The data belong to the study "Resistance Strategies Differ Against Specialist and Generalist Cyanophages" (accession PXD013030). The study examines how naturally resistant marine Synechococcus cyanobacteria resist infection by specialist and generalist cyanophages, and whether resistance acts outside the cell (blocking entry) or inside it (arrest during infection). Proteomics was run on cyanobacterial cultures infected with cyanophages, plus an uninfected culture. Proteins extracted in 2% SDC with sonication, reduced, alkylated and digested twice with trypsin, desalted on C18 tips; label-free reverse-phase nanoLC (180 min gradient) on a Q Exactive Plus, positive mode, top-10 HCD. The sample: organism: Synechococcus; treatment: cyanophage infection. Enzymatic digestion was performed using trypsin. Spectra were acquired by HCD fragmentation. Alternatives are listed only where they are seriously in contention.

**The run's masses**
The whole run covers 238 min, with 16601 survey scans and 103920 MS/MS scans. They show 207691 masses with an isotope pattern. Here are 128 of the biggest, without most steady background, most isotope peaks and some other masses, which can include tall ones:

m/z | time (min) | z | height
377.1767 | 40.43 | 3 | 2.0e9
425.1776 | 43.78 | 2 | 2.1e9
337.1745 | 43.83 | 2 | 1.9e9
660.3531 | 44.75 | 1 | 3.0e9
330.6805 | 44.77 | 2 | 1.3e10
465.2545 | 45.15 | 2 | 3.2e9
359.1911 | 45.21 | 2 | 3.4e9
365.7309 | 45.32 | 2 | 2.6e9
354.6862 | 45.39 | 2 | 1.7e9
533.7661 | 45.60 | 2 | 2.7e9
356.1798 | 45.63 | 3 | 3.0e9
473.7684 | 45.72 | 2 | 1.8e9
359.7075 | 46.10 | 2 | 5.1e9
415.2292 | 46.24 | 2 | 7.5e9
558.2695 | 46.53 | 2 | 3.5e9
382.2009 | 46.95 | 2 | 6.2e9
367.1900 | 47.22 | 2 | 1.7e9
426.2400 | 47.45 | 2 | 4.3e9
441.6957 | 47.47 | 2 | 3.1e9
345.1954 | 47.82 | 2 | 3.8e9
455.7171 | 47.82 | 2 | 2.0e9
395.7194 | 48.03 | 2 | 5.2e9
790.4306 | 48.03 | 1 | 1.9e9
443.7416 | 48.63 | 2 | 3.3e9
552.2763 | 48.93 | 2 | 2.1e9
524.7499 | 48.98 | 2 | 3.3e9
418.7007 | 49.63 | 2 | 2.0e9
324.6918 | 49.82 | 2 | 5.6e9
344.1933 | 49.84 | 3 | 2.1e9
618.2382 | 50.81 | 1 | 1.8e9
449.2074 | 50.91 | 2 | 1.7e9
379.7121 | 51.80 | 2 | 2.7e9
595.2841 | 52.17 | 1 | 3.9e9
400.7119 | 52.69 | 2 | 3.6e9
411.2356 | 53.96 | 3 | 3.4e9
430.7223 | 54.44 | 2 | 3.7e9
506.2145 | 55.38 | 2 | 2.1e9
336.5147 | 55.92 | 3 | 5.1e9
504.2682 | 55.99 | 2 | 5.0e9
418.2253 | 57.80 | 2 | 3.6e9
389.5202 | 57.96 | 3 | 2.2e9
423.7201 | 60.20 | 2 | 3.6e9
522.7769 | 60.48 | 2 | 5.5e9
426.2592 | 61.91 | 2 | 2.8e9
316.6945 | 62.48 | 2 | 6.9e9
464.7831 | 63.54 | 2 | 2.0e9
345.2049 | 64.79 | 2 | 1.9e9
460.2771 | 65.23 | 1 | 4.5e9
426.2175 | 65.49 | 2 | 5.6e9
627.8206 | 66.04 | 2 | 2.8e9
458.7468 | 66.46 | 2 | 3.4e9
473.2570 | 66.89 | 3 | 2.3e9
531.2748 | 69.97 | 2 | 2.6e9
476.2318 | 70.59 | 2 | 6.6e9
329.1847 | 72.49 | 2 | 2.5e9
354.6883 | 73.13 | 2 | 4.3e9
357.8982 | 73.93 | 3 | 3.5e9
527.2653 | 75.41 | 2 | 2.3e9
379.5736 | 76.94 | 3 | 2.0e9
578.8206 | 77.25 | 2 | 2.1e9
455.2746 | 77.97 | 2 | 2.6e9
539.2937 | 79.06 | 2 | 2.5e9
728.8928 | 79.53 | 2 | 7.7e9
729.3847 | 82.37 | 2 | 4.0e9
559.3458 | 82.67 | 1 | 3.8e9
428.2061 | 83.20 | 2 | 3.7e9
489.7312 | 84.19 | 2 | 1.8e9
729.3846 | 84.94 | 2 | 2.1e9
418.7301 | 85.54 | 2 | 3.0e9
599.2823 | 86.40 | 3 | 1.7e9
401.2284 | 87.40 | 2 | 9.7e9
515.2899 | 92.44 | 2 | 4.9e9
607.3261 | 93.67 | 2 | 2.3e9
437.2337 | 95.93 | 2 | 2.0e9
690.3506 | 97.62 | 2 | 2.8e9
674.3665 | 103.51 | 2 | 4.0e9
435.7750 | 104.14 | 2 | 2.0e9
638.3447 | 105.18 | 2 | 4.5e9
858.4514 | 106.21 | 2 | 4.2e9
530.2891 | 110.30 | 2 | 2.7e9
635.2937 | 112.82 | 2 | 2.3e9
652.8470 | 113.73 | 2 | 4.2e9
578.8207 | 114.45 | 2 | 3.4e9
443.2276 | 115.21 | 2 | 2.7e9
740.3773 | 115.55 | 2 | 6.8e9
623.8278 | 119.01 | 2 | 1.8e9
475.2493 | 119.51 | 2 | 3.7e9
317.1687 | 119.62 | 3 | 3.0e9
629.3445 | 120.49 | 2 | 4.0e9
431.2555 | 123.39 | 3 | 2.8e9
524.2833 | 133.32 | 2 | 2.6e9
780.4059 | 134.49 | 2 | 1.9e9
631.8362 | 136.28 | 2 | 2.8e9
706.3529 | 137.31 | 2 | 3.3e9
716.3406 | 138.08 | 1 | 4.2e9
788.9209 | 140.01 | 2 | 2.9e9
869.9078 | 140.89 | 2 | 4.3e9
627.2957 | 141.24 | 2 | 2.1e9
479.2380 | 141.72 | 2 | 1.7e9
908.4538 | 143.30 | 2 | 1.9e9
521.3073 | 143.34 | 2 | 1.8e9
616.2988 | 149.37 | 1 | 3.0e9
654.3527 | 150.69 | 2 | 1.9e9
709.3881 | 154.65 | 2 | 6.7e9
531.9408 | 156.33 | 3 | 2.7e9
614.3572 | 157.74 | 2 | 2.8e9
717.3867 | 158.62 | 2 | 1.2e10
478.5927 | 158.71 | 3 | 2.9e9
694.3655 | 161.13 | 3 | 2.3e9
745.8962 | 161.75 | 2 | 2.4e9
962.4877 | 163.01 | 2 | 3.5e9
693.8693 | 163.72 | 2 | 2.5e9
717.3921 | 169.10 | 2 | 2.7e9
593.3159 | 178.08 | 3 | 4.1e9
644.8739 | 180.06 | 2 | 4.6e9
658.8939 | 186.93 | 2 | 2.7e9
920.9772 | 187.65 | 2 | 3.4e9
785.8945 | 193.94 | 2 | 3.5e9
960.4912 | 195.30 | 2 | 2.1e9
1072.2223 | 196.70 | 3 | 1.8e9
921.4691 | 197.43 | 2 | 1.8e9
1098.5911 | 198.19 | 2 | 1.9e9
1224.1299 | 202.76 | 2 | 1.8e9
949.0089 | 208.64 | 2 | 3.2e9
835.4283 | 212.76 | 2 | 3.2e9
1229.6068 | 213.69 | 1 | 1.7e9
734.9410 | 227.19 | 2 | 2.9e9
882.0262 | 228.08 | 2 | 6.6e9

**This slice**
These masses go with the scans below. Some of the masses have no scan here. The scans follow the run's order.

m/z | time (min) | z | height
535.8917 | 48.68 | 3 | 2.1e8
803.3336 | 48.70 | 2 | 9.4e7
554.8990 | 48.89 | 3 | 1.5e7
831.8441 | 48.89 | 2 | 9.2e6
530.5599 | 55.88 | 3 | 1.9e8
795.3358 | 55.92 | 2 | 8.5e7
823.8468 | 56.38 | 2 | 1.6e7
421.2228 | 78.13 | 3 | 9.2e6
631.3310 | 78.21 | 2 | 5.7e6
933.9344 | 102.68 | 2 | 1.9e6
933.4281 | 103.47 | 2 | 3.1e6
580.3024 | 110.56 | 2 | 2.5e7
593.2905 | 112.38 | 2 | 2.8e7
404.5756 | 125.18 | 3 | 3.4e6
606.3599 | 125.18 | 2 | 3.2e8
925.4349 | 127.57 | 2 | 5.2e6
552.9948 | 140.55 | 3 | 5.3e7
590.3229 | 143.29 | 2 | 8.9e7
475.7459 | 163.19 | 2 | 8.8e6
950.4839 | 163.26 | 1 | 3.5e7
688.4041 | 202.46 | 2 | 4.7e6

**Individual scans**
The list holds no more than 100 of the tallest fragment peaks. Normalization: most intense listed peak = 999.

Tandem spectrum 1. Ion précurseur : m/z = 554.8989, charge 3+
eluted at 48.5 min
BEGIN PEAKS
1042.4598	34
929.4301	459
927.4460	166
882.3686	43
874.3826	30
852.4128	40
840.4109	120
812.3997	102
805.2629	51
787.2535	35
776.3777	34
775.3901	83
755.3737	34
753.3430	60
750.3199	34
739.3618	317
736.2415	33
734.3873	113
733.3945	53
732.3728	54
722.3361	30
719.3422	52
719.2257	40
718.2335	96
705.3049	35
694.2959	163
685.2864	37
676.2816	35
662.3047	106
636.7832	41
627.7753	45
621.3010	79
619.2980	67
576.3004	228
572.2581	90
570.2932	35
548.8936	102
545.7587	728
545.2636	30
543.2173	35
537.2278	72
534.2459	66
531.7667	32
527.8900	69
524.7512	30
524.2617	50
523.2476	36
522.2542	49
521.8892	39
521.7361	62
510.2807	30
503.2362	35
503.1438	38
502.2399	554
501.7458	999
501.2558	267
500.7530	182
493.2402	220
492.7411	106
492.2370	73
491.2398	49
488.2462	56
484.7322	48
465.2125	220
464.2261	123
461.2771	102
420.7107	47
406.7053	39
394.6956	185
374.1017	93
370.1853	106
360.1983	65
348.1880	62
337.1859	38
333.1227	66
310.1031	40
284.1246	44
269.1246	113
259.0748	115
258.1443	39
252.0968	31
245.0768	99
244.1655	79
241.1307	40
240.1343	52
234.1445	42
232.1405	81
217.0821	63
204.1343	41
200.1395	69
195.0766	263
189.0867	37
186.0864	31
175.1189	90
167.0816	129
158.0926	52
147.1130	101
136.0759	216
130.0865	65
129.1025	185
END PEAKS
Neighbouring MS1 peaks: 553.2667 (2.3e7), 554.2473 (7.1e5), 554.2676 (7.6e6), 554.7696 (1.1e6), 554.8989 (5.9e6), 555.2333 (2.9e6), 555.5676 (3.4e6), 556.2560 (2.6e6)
Marked peaks: y1 147.1130; y3 461.2771; y4 576.3004; y5 739.3618; y5 2+ 370.1853; y6 840.4109; y6 2+ 420.7107; y7 927.4460; y7 2+ 464.2261; y8 1042.4598; y8 2+ 521.7361; y9 2+ 572.2581; y10 2+ 636.7832; y11 2+ 694.2959; b6 736.2415; y1-H2O 129.1025; y1-NH3 130.0865; y2-H2O 258.1443; y5-NH3 722.3361; y10-H2O 2+ 627.7753; y11-H2O 2+ 685.2864; b2-NH3 259.0748; b3-NH3 374.1017; b4-NH3 503.1438; b6-H2O 718.2335; b6-NH3 719.2257; b7-H2O 805.2629; p-H2O 3+ 548.8936; imm(Y) 136.0759
Possible peptides:
1. QM(ox)DETDSTYDK(cam)EK - likely

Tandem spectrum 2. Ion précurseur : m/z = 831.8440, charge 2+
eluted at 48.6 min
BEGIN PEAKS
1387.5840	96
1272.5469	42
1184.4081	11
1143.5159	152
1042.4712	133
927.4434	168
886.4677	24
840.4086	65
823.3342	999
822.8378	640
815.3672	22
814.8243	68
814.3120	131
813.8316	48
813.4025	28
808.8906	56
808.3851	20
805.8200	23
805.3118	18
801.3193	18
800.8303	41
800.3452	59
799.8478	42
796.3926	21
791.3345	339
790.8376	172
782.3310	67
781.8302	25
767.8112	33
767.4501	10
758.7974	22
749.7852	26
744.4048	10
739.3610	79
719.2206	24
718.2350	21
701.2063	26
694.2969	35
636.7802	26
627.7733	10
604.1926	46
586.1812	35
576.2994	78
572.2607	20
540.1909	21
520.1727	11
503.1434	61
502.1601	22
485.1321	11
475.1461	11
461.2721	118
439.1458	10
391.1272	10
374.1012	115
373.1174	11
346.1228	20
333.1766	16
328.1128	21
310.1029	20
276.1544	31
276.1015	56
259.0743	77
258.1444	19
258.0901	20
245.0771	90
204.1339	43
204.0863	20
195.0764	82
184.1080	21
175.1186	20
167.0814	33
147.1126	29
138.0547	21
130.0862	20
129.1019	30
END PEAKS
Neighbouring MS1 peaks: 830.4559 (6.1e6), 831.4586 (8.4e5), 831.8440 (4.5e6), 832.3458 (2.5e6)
Marked peaks: y1 147.1126; y2 276.1544; y3 461.2721; y4 576.2994; y5 739.3610; y6 840.4086; y7 927.4434; y8 1042.4712; y9 1143.5159; y9 2+ 572.2607; y10 1272.5469; y10 2+ 636.7802; y11 1387.5840; y11 2+ 694.2969; y12 2+ 767.8112; b2 276.1015; b3 391.1272; b4 520.1727; b12 2+ 758.7974; y1-H2O 129.1019; y1-NH3 130.0862; y2-H2O 258.1444; y10-H2O 2+ 627.7733; b2-H2O 258.0901; b2-NH3 259.0743; b3-H2O 373.1174; b3-NH3 374.1012; b4-H2O 502.1601; b4-NH3 503.1434; b5-NH3 604.1926; b6-H2O 718.2350; b6-NH3 719.2206; b10-H2O 1184.4081; b12-H2O 2+ 749.7852; p-CH4SO 2+ 799.8478; p-H2O 2+ 822.8378; p-NH3 2+ 823.3342; internal DE 245.0771; internal DET-H2O 328.1128; internal DET 346.1228; p-CH4SO 2+ isotope 800.3452
Possible peptides:
1. QM(ox)DETDSTYDK(cam)EK - likely

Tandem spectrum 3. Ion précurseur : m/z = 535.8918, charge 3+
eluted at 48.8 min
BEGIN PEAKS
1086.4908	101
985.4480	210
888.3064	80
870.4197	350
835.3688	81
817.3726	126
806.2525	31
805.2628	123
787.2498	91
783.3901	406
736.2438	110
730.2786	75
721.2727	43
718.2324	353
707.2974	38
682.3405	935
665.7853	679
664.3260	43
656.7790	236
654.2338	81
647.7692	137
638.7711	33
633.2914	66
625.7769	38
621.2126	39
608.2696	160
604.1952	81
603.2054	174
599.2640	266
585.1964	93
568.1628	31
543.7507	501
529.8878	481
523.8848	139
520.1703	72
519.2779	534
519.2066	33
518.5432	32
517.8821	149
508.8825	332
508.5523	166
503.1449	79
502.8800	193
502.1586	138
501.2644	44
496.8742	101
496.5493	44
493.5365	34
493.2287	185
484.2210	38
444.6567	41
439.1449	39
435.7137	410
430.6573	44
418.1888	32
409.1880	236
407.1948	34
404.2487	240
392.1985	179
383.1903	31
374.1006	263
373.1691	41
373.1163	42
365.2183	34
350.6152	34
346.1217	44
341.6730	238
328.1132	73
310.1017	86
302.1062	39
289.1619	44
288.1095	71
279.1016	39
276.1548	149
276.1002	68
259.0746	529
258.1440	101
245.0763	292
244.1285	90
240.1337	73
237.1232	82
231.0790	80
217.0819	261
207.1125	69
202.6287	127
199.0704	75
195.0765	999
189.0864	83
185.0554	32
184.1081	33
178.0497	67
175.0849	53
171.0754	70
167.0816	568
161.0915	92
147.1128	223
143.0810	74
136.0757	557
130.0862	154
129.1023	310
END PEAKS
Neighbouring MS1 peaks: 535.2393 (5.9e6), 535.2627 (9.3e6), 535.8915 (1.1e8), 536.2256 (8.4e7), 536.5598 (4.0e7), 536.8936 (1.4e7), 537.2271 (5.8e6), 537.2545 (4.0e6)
Marked peaks: y1 147.1128; y2 276.1548; y3 404.2487; y3 2+ 202.6287; y4 519.2779; y5 682.3405; y5 2+ 341.6730; y6 783.3901; y6 2+ 392.1985; y7 870.4197; y7 2+ 435.7137; y8 985.4480; y8 2+ 493.2287; y9 1086.4908; y9 2+ 543.7507; y10 2+ 608.2696; y11 2+ 665.7853; b2 276.1002; b4 520.1703; b5 621.2126; b6 736.2438; b12 2+ 730.2786; y1-H2O 129.1023; y1-NH3 130.0862; y2-H2O 258.1440; y4-H2O 501.2644; y5-H2O 664.3260; y6-H2O 2+ 383.1903; y8-H2O 2+ 484.2210; y10-H2O 2+ 599.2640; y11-H2O 2+ 656.7790; b2-NH3 259.0746; b3-H2O 373.1163; b3-NH3 374.1006; b4-H2O 502.1586; b4-NH3 503.1449; b5-H2O 603.2054; b5-NH3 604.1952; b6-H2O 718.2324; b7-H2O 805.2628; b7-NH3 806.2525; b12-H2O 2+ 721.2727; p-H2O 3+ 529.8878; internal ST-CO 161.0915; internal ST-H2O 171.0754; internal ST 189.0864; internal TD-H2O 199.0704; internal TD 217.0819; internal DK 244.1285; internal DE 245.0763; internal DET-H2O 328.1132; internal DET 346.1217; internal DKE 373.1691; internal YDK 407.1948; imm(Y) 136.0757
Possible peptides:
1. QM(ox)DETDSTYDKEK - near certain

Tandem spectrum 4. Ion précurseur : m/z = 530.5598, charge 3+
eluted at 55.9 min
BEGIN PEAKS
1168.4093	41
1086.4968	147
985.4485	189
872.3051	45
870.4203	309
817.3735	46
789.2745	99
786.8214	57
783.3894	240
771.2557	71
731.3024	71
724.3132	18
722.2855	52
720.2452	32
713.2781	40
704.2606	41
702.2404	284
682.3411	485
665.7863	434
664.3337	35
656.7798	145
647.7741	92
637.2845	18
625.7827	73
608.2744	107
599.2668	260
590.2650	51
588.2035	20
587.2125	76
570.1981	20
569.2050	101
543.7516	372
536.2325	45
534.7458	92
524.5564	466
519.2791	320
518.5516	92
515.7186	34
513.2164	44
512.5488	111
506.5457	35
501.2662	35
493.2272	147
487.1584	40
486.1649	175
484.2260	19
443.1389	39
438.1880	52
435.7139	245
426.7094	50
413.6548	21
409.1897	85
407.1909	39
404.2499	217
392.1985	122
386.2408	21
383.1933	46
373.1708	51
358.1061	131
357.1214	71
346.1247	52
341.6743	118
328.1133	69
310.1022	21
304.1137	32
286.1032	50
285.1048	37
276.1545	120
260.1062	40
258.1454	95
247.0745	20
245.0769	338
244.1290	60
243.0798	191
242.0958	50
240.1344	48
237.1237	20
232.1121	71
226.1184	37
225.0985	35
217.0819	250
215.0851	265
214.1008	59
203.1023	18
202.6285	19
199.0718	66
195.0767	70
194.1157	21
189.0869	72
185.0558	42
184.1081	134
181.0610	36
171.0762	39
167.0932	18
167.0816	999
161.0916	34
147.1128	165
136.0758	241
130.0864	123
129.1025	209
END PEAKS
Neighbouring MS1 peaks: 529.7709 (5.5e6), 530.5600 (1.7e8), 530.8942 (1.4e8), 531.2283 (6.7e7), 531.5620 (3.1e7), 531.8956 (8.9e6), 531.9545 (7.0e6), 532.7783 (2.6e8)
Against scan 3, the neutral mass is about 16.00 Da lighter. Shared peaks include that scan's y7, y7 2+, y8, y8 2+, y9, y9 2+, y10 2+ and y11 2+. Shifted by that mass, divided by the ion's charge: that scan's b2 to 260.1062, b6 to 720.2452, b12 2+ to 722.2855.
Marked peaks: y1 147.1128; y2 276.1545; y3 404.2499; y3 2+ 202.6285; y4 519.2791; y5 682.3411; y5 2+ 341.6743; y6 783.3894; y6 2+ 392.1985; y7 870.4203; y7 2+ 435.7139; y8 985.4485; y8 2+ 493.2272; y9 1086.4968; y9 2+ 543.7516; y10 2+ 608.2744; y11 2+ 665.7863; y12 2+ 731.3024; b2 260.1062; b6 720.2452; b12 2+ 722.2855; y1-H2O 129.1025; y1-NH3 130.0864; y2-H2O 258.1454; y3-H2O 386.2408; y3-NH3 2+ 194.1157; y4-H2O 501.2662; y5-H2O 664.3337; y6-H2O 2+ 383.1933; y7-H2O 2+ 426.7094; y8-H2O 2+ 484.2260; y9-H2O 2+ 534.7458; y10-H2O 2+ 599.2668; y11-H2O 2+ 656.7798; b2-H2O 242.0958; b2-NH3 243.0798; b3-H2O 357.1214; b3-NH3 358.1061; b4-H2O 486.1649; b5-H2O 587.2125; b5-NH3 588.2035; b6-H2O 702.2404; b7-H2O 789.2745; b10-H2O 1168.4093; b12-H2O 2+ 713.2781; a2 232.1121; p-H2O 3+ 524.5564; internal ST-CO 161.0916; internal ST-H2O 171.0762; internal ST 189.0869; internal TD-H2O 199.0718; internal TD 217.0819; internal DK 244.1290; internal DE 245.0769; internal MD 247.0745; internal TDS-H2O 286.1032; internal TDS 304.1137; internal DET-H2O 328.1133; internal DET 346.1247; internal DKE 373.1708; internal YDK 407.1909; internal YDKE 536.2325; imm(Y) 136.0758
Possible peptides:
1. QMDETDSTYDKEK - near certain

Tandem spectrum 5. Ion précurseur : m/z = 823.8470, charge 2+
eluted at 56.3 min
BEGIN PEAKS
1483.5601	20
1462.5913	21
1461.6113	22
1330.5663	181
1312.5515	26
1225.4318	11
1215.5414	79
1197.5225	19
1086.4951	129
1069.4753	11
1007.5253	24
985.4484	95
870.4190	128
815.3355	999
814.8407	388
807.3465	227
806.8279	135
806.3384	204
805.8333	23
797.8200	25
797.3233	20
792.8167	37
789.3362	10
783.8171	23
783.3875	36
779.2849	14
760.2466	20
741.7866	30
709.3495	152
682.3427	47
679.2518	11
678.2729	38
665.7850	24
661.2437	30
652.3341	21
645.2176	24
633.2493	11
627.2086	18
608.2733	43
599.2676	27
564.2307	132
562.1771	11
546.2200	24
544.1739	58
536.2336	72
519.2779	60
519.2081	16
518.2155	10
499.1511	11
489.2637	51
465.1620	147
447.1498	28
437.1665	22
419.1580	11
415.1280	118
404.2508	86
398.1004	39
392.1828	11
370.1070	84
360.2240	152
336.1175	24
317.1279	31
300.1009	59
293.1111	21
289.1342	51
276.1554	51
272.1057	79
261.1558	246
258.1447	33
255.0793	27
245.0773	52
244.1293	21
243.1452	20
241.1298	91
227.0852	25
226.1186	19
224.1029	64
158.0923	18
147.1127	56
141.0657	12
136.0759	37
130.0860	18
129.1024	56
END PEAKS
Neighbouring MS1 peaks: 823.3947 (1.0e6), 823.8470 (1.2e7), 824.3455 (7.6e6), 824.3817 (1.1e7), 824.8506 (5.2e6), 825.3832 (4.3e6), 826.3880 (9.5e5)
Marked peaks: y1 147.1127; y2 276.1554; y3 404.2508; y4 519.2779; y5 682.3427; y6 783.3875; y7 870.4190; y8 985.4484; y9 1086.4951; y10 1215.5414; y10 2+ 608.2733; y11 1330.5663; y11 2+ 665.7850; b2 317.1279; y1-H2O 129.1024; y1-NH3 130.0860; y2-H2O 258.1447; y9-NH3 1069.4753; y10-H2O 1197.5225; y10-H2O 2+ 599.2676; y11-H2O 1312.5515; b2-NH3 300.1009; b3-NH3 415.1280; b4-NH3 544.1739; b5-NH3 645.2176; b6-NH3 760.2466; b10-H2O 1225.4318; b12-NH3 1483.5601; b12-H2O 2+ 741.7866; a2 289.1342; p-H2O 2+ 814.8407; p-NH3 2+ 815.3355; internal DK 244.1293; internal DE 245.0773; internal YDKE 536.2336; imm(Y) 136.0759
Possible peptides:
1. QM(cam)DETDSTYDKEK - long shot
2. (cam)-QMDETDSTYDKEK - long shot

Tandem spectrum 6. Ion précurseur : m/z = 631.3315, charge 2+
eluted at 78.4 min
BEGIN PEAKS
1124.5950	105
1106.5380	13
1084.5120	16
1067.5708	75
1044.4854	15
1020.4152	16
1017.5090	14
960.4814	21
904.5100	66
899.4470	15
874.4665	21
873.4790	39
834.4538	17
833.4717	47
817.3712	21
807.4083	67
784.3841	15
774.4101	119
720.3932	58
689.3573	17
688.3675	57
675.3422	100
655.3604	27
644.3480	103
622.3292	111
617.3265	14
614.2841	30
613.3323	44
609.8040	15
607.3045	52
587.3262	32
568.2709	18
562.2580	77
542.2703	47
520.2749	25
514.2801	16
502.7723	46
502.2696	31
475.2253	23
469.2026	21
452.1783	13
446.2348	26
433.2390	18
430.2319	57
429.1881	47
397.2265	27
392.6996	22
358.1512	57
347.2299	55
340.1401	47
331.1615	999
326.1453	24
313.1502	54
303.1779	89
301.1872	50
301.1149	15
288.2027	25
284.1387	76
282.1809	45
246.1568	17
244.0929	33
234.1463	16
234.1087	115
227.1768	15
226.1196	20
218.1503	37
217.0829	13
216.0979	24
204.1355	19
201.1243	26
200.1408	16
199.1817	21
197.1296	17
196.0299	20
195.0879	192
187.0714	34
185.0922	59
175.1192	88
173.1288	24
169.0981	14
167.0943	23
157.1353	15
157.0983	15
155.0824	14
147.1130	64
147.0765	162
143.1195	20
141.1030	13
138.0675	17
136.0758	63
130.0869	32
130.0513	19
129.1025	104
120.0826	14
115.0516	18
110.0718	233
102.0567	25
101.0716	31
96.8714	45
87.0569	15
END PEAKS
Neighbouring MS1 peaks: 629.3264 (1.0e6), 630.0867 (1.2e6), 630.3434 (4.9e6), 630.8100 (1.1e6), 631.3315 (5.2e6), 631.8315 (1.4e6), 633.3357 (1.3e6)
Marked peaks: y1 147.1130; y2 218.1503; y5 433.2390; y6 520.2749; y7 607.3045; y8 720.3932; y9 833.4717; y10 904.5100; y11 1067.5708; y12 1124.5950; b2 195.0879; b3 358.1512; b4 429.1881; b5 542.2703; b6 655.3604; y1-H2O 129.1025; y1-NH3 130.0869; y2-H2O 200.1408; y2-NH3 201.1243; y3-H2O 301.1872; b3-H2O 340.1401; a2 167.0943; a5 514.2801; p-H2O 2+ 622.3292; internal GGT 216.0979; imm(H) 110.0718; imm(Y) 136.0758
Possible peptides:
1. HGYALLSSGGTAK - near certain

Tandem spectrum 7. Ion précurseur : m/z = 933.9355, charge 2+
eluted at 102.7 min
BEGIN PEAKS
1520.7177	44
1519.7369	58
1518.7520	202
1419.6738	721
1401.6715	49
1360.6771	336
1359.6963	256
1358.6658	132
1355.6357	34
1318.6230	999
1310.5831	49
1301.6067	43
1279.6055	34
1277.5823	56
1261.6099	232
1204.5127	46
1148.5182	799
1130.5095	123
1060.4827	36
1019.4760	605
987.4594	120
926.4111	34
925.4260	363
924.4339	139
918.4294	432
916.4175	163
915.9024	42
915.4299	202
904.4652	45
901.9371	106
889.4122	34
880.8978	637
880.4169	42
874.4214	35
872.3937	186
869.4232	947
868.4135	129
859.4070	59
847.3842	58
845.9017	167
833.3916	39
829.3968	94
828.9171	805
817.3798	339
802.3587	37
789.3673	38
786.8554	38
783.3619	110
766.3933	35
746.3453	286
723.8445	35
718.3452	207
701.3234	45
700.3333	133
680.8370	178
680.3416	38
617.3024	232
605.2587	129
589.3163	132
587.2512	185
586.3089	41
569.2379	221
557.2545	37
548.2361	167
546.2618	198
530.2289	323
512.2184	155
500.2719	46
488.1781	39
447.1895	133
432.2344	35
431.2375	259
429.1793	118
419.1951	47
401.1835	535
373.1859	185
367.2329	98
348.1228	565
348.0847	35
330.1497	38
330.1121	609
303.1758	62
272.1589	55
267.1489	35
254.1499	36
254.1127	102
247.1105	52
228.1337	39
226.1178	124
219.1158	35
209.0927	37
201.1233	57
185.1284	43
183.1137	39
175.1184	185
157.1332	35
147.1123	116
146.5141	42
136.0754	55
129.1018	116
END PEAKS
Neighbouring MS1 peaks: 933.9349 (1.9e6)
Marked peaks: y1 175.1184; y2 303.1758; y3 431.2375; y4 546.2618; y5 617.3024; y6 746.3453; y7 817.3798; y8 918.4294; y9 1019.4760; y10 1148.5182; y11 1261.6099; y12 1318.6230; y13 1419.6738; y14 1518.7520; y15 2+ 833.3916; b3 348.1228; b4 447.1895; b5 548.2361; b6 605.2587; b7 718.3452; b8 847.3842; y10-H2O 1130.5095; y12-NH3 1301.6067; y13-H2O 1401.6715; y13-H2O 2+ 701.3234; b3-H2O 330.1121; b4-H2O 429.1793; b5-H2O 530.2289; b6-H2O 587.2512; b7-H2O 700.3333; a4 419.1951; p-H2O 2+ 924.4339; internal VT-H2O 183.1137; internal VT 201.1233; internal M(ox)V-CO 219.1158; internal M(ox)V 247.1105; internal TGL-H2O 254.1499; internal TGL 272.1589
Possible peptides:
1. EAM(ox)VTGLETTAEADQQR via the M+1 peak - near certain

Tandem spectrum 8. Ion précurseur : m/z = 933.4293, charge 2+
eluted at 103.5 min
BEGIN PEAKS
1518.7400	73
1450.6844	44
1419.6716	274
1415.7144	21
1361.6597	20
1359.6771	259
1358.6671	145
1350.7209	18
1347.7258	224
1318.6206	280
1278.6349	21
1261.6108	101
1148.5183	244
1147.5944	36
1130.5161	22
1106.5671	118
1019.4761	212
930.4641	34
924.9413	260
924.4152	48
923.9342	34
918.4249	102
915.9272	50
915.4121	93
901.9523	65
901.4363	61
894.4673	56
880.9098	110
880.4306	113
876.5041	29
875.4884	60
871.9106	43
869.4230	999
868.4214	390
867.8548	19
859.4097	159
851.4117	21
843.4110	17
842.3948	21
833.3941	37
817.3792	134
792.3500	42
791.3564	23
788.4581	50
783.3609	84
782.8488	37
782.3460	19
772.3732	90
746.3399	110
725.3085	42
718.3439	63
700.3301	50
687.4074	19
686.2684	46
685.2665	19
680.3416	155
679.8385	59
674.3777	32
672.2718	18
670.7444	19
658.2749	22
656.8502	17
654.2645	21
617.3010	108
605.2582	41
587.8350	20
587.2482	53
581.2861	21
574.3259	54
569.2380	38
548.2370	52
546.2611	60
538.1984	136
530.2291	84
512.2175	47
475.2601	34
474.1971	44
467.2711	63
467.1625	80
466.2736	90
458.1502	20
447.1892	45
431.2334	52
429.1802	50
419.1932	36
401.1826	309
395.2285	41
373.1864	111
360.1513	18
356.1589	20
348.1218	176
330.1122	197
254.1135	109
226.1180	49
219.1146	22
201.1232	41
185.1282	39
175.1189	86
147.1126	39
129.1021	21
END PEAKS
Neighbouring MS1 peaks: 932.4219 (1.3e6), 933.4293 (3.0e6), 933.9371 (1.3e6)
Marked peaks: y1 175.1189; y3 431.2334; y4 546.2611; y5 617.3010; y6 746.3399; y7 817.3792; y8 918.4249; y9 1019.4761; y10 1148.5183; y11 1261.6108; y12 1318.6206; y13 1419.6716; y14 1518.7400; y15 2+ 833.3941; b3 348.1218; b4 447.1892; b5 548.2370; b6 605.2582; b7 718.3439; y10-H2O 1130.5161; b3-H2O 330.1122; b4-H2O 429.1802; b5-H2O 530.2291; b6-H2O 587.2482; b7-H2O 700.3301; a4 419.1932; p-CH4SO 2+ 901.4363; p-H2O 2+ 924.4152
Possible peptides:
1. EAM(ox)VTGLETTAEADQQR - near certain

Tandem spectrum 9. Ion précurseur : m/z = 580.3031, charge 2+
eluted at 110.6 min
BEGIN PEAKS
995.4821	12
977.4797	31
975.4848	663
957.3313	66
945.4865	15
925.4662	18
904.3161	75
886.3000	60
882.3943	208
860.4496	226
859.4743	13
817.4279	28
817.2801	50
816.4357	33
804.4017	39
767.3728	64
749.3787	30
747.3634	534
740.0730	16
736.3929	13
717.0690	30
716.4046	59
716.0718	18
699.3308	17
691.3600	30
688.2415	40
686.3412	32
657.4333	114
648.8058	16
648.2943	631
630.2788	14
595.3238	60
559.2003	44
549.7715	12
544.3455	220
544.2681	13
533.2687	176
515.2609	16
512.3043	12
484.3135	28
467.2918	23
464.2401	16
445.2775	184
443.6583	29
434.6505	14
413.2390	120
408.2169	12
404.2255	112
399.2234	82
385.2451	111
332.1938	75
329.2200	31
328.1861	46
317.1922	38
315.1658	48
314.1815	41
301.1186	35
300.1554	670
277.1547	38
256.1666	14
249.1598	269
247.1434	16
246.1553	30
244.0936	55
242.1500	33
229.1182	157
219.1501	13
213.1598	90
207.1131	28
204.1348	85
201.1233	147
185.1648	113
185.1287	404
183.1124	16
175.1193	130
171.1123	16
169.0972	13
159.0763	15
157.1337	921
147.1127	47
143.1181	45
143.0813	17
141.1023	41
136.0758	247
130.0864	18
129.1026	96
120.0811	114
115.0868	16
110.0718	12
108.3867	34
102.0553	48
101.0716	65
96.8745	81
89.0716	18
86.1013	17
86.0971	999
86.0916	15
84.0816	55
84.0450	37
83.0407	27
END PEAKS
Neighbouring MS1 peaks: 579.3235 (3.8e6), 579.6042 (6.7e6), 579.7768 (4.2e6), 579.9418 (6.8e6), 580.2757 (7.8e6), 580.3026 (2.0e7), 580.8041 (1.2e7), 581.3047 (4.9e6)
Marked peaks: y1 175.1193; y2 246.1553; y3 317.1922; y4 404.2255; y5 533.2687; y6 648.2943; y7 747.3634; y8 860.4496; b2 185.1287; b3 300.1554; b4 413.2390; b5 512.3043; y5-H2O 515.2609; y6-H2O 630.2788; a2 157.1337; a4 385.2451; a5 484.3135; internal AA-CO 115.0868; internal AA 143.0813; internal SA 159.0763; internal LV-CO 185.1648; internal ID-CO 201.1233; internal LV 213.1598; internal ID 229.1182; internal DLV 328.1861; imm(E-H2O) 84.0450; imm(L/I) 86.0971; imm(E) 102.0553
Possible peptides:
1. AIDLVDESAAR - near certain

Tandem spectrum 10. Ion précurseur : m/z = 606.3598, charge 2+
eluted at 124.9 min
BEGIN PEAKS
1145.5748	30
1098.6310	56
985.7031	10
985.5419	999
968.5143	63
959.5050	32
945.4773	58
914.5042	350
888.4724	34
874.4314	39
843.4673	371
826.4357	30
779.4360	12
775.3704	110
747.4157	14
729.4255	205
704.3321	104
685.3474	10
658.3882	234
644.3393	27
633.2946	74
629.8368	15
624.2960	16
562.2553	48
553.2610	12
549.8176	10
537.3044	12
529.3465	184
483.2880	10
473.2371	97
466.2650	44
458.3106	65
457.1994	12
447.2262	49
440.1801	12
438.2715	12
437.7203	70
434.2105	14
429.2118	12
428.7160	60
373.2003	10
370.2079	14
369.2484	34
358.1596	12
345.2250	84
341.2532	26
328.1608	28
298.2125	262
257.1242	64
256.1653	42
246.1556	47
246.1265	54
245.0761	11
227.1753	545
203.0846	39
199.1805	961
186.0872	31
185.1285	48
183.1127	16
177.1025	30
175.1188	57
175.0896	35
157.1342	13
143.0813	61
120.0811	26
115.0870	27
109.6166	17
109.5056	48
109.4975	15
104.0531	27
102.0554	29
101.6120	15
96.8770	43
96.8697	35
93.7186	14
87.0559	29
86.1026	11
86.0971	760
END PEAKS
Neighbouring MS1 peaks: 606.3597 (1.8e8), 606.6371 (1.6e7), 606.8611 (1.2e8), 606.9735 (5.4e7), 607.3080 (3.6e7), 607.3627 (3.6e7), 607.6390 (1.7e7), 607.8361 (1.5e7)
Marked peaks: y1 175.1188; y2 246.1556; y3 345.2250; y4 458.3106; y5 529.3465; y6 658.3882; y7 729.4255; y8 843.4673; y9 914.5042; y10 985.5419; y11 1098.6310; y11 2+ 549.8176; b2 227.1753; b3 298.2125; b4 369.2484; b5 483.2880; y8-NH3 826.4357; y10-NH3 968.5143; b5-NH3 466.2650; b6-NH3 537.3044; a2 199.1805; a4 341.2532; internal AA-CO 115.0870; internal AA 143.0813; internal IA-CO 157.1342; internal IA 185.1285; internal AN 186.0872; internal IAA 256.1653; internal AAN 257.1242; internal AANA 328.1608; internal IAAN 370.2079; imm(L/I) 86.0971; imm(N) 87.0559; imm(E) 102.0554
Possible peptides:
1. IIAANAEAIVAR - near certain

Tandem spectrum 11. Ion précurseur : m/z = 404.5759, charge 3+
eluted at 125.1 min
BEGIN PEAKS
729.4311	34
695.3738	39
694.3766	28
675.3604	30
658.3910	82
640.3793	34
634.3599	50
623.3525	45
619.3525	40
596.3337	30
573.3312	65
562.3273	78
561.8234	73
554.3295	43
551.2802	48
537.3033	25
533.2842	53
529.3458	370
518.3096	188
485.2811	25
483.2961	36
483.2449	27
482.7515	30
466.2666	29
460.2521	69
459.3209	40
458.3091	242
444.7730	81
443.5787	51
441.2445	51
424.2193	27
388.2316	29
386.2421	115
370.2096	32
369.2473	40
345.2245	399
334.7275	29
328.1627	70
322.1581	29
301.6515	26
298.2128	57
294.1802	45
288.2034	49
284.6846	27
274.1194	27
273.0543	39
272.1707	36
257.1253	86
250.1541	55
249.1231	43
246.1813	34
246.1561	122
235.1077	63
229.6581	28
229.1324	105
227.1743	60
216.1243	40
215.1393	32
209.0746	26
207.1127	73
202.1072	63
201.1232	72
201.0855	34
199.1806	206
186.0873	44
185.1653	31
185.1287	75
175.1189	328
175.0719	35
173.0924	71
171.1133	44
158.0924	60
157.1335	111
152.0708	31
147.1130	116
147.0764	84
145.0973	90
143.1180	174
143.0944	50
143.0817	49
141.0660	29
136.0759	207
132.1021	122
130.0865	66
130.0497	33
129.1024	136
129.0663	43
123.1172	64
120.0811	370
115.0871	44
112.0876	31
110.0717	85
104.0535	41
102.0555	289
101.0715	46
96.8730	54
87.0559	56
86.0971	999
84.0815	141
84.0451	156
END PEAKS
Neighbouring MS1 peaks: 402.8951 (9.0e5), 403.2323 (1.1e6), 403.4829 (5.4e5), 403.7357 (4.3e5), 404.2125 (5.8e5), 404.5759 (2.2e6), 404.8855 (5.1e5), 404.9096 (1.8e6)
Same neutral mass as scan 10, in a different charge state and at about the same time. Shared peaks include that scan's b5, y1, y2, y3, y4, y5, y6 and y7.
Marked peaks: y1 175.1189; y2 246.1561; y3 345.2245; y4 458.3091; y4 2+ 229.6581; y5 529.3458; y6 658.3910; y7 729.4311; b2 227.1743; b3 298.2128; b4 369.2473; b5 483.2961; b6 554.3295; y1-NH3 158.0924; y2-NH3 229.1324; y6-H2O 640.3793; b5-NH3 466.2666; b6-NH3 537.3033; a2 199.1806; internal AAN 257.1253; internal AANA 328.1627; internal IAAN 370.2096; imm(E-H2O) 84.0451; imm(L/I) 86.0971; imm(N) 87.0559; imm(E) 102.0555; imm(R-NH3) 112.0876
Possible peptides:
1. IIAANAEAIVAR - near certain

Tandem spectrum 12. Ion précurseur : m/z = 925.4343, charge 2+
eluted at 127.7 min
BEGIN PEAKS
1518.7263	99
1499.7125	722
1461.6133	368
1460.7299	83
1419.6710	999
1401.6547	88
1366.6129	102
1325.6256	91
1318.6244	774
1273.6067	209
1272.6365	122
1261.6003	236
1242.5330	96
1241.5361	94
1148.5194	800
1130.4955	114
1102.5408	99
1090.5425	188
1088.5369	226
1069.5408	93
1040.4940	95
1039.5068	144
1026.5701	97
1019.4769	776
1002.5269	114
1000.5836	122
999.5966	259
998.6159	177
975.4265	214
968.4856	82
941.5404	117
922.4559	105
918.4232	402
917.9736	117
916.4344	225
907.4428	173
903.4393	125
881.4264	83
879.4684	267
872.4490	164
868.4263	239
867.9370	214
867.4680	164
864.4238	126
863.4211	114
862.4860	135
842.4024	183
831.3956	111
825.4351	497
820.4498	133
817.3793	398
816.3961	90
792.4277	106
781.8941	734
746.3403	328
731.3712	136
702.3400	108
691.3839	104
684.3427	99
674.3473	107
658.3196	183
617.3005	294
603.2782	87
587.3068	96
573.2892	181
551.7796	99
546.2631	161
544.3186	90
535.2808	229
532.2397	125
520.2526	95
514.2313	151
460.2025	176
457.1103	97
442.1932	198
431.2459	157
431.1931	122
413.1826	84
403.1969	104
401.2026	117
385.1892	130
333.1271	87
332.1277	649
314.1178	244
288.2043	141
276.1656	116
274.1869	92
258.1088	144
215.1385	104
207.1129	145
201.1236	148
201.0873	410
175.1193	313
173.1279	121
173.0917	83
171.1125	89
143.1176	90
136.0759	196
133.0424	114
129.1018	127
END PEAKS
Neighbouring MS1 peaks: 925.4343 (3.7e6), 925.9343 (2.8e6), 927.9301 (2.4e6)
Compared with scan 8, the neutral mass is about 15.99 Da lighter. The peaks in common include that scan's y7, y8, y9, y10, y11, y12, y13 and y14. Shifted by that mass: that scan's b3 to 332.1277, b4 to 431.1931, b5 to 532.2397.
Marked peaks: y1 175.1193; y4 546.2631; y5 617.3005; y6 746.3403; y7 817.3793; y8 918.4232; y9 1019.4769; y10 1148.5194; y11 1261.6003; y12 1318.6244; y13 1419.6710; y14 1518.7263; b2 201.0873; b3 332.1277; b4 431.1931; b5 532.2397; b8 831.3956; y10-H2O 1130.4955; y13-H2O 1401.6547; y15-H2O 2+ 816.3961; b3-H2O 314.1178; b4-H2O 413.1826; b5-H2O 514.2313; b7-H2O 684.3427; a2 173.0917; p-H2O 2+ 916.4344; internal GL-CO 143.1176; internal GL 171.1125; internal VT-CO 173.1279; internal VT 201.1236; internal TGLE 401.2026
Possible peptides:
1. EAMVTGLETTAEADQQR - near certain

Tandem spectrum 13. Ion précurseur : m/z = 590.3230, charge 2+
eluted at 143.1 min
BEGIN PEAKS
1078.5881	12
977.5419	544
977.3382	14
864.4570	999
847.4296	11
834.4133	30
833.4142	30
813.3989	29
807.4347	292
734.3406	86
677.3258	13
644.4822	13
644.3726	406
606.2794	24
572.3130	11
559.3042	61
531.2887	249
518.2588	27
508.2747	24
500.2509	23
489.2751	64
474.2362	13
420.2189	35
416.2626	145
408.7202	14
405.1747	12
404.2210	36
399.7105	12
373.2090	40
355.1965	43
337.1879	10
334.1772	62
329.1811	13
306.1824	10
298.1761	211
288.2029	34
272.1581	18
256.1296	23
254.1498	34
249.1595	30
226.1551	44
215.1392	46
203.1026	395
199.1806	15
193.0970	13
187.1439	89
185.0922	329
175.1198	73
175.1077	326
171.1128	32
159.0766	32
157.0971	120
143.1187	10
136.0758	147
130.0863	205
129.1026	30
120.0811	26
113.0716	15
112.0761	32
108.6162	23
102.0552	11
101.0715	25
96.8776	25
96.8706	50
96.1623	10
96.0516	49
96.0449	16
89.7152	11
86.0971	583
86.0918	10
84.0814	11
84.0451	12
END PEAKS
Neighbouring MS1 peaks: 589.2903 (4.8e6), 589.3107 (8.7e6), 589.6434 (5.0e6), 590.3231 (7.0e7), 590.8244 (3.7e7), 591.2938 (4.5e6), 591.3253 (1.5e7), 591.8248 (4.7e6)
Marked peaks: y1 175.1198; y2 288.2029; y3 416.2626; y4 531.2887; y5 644.3726; y6 807.4347; y6 2+ 404.2210; y7 864.4570; y8 977.5419; y8 2+ 489.2751; y9 1078.5881; b2 203.1026; b4 373.2090; y7-NH3 847.4296; b2-H2O 185.0922; b3-H2O 298.1761; b4-H2O 355.1965; b5-H2O 518.2588; a2 175.1077; internal LG-CO 143.1187; internal LG 171.1128; internal TL-CO 187.1439; internal TL 215.1392; internal TLG-H2O 254.1498; internal TLG 272.1581; internal LGY 334.1772; imm(Q-NH3) 84.0451; imm(L/I) 86.0971; imm(Q) 101.0715; imm(Y) 136.0758
Possible peptides:
1. TTLGYIDQLR - near certain

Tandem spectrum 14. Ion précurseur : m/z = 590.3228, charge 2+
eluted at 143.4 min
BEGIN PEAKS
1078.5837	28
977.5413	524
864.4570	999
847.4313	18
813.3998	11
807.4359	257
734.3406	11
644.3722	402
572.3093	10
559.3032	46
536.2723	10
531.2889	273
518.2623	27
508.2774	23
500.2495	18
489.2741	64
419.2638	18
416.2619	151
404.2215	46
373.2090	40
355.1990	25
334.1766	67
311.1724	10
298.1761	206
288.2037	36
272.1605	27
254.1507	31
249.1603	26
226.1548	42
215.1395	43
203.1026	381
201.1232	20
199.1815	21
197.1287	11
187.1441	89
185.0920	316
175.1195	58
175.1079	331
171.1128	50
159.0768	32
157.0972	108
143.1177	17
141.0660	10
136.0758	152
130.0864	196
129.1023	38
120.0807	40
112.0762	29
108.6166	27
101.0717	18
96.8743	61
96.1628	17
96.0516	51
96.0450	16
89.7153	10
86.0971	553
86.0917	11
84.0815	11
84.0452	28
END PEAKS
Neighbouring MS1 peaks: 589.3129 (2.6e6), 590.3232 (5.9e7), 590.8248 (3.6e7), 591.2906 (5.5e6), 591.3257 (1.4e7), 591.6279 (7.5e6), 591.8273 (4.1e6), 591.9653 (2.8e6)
Same precursor as scan 13 and at about the same time. Recurring here: scan 13's y4, y5, y6, y6 2+, y7, y8, y8 2+ and y9.
Marked peaks: y1 175.1195; y2 288.2037; y3 416.2619; y4 531.2889; y5 644.3722; y6 807.4359; y6 2+ 404.2215; y7 864.4570; y8 977.5413; y8 2+ 489.2741; y9 1078.5837; b2 203.1026; b4 373.2090; b5 536.2723; y7-NH3 847.4313; b2-H2O 185.0920; b3-H2O 298.1761; b4-H2O 355.1990; b5-H2O 518.2623; a2 175.1079; a5 508.2774; internal LG-CO 143.1177; internal LG 171.1128; internal TL-CO 187.1441; internal TL-H2O 197.1287; internal TL 215.1395; internal TLG-H2O 254.1507; internal TLG 272.1605; internal LGY 334.1766; imm(Q-NH3) 84.0452; imm(L/I) 86.0971; imm(Q) 101.0717; imm(Y) 136.0758
Possible peptides:
1. TTLGYIDQLR - near certain

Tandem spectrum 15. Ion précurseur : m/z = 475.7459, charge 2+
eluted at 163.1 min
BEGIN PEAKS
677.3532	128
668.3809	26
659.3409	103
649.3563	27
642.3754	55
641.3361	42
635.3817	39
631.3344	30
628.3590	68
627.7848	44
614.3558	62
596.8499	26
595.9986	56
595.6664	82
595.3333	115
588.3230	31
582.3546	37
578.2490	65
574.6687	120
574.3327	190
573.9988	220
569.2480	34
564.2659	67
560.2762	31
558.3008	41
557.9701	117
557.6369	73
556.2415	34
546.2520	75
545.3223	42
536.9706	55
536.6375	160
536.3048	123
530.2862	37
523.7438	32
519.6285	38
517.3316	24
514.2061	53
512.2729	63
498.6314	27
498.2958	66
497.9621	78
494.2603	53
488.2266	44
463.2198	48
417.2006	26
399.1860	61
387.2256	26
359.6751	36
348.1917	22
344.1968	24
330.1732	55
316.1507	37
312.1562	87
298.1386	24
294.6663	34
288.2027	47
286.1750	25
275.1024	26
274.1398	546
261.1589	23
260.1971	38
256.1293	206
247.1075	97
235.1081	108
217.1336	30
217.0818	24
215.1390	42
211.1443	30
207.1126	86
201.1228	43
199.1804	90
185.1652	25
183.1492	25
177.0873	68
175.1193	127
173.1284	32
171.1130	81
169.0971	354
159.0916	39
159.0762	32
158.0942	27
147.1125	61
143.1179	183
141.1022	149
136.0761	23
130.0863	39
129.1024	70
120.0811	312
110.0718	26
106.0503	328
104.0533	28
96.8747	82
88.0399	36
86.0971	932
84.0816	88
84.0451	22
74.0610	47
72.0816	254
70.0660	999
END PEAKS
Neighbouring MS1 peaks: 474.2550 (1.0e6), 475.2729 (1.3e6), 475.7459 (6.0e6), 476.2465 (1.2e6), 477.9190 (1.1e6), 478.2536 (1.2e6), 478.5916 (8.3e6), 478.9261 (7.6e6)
Marked peaks: y1 106.0503; y2 177.0873; y3 274.1398; y4 387.2256; b2 235.1081; b3 348.1917; b4 463.2198; b5 564.2659; b6 677.3532; y1-H2O 88.0399; y2-H2O 159.0762; y3-H2O 256.1293; b5-H2O 546.2520; b6-H2O 659.3409; a2 207.1126; a6 649.3563; internal PA-CO 141.1022; internal PA 169.0971; internal SL-CO 173.1284; internal LP-CO 183.1492; internal SL 201.1228; internal LP 211.1443; internal TL 215.1390; internal DT 217.0818; internal SLD-H2O 298.1386; internal SLD 316.1507; internal SLDT 417.2006; imm(P) 70.0660; imm(T) 74.0610; imm(L/I) 86.0971; imm(F) 120.0811
Possible peptides:
1. FSLDTLPAS - near certain

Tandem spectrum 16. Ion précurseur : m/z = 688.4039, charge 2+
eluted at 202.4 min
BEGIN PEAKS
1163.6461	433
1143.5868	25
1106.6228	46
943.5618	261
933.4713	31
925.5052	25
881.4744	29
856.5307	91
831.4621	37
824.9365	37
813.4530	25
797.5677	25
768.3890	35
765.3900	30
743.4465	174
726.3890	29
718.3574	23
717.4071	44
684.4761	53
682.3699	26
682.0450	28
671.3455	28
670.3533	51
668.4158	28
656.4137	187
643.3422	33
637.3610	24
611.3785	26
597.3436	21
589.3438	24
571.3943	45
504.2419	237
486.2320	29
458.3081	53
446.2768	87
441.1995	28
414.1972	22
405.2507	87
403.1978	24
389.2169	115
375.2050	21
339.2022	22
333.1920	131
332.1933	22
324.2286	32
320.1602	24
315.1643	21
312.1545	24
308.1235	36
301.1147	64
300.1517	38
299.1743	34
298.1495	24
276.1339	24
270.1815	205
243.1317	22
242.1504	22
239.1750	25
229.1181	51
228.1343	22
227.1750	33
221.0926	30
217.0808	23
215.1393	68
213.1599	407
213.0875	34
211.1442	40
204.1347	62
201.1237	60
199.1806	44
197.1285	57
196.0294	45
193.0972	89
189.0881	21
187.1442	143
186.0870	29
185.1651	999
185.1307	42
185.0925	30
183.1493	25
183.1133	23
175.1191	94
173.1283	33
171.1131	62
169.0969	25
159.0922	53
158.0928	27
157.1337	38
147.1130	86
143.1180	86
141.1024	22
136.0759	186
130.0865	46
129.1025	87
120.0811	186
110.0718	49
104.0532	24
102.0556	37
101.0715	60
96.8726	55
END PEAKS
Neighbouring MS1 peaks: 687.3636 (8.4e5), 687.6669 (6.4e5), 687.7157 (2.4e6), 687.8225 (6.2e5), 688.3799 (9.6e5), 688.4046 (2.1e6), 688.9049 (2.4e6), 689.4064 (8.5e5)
Marked peaks: y1 147.1130; y2 333.1920; y3 446.2768; y5 656.4137; y6 743.4465; y7 856.5307; y8 943.5618; y9 1106.6228; y10 1163.6461; b2 213.1599; b3 270.1815; y1-H2O 129.1025; y1-NH3 130.0865; a2 185.1651; internal SL-CO 173.1283; internal SL-H2O 183.1133; internal PL-CO 183.1493; internal SP 185.0925; internal GY-CO 193.0972; internal LL-CO 199.1806; internal SL 201.1237; internal PL 211.1442; internal GY 221.0926; internal LL 227.1750; internal GYS 308.1235; internal VGY 320.1602; internal PLL 324.2286; imm(Y) 136.0759; imm(W) 159.0922
Possible peptides:
1. LVGYSLSPLLWK - near certain

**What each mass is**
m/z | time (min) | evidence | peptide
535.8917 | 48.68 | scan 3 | QM(ox)DETDSTYDKEK
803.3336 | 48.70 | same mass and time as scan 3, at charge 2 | QM(ox)DETDSTYDKEK
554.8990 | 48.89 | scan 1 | QM(ox)DETDSTYDK(cam)EK (uncertain)
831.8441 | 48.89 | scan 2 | QM(ox)DETDSTYDK(cam)EK (uncertain)
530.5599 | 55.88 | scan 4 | QMDETDSTYDKEK
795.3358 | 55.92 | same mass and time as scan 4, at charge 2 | QMDETDSTYDKEK
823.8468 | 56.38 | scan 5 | QM(cam)DETDSTYDKEK (only a guess)
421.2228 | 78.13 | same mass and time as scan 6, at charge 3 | HGYALLSSGGTAK
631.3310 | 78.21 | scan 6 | HGYALLSSGGTAK
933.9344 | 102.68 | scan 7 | EAM(ox)VTGLETTAEADQQR via the M+1 peak
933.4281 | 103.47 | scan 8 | EAM(ox)VTGLETTAEADQQR
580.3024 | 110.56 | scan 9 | AIDLVDESAAR
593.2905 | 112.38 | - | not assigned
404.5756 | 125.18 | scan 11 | IIAANAEAIVAR
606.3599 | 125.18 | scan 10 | IIAANAEAIVAR
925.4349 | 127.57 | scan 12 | EAMVTGLETTAEADQQR
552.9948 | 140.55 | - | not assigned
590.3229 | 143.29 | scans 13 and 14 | TTLGYIDQLR
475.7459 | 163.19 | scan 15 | FSLDTLPAS
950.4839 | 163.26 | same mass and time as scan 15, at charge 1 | FSLDTLPAS
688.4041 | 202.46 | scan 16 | LVGYSLSPLLWK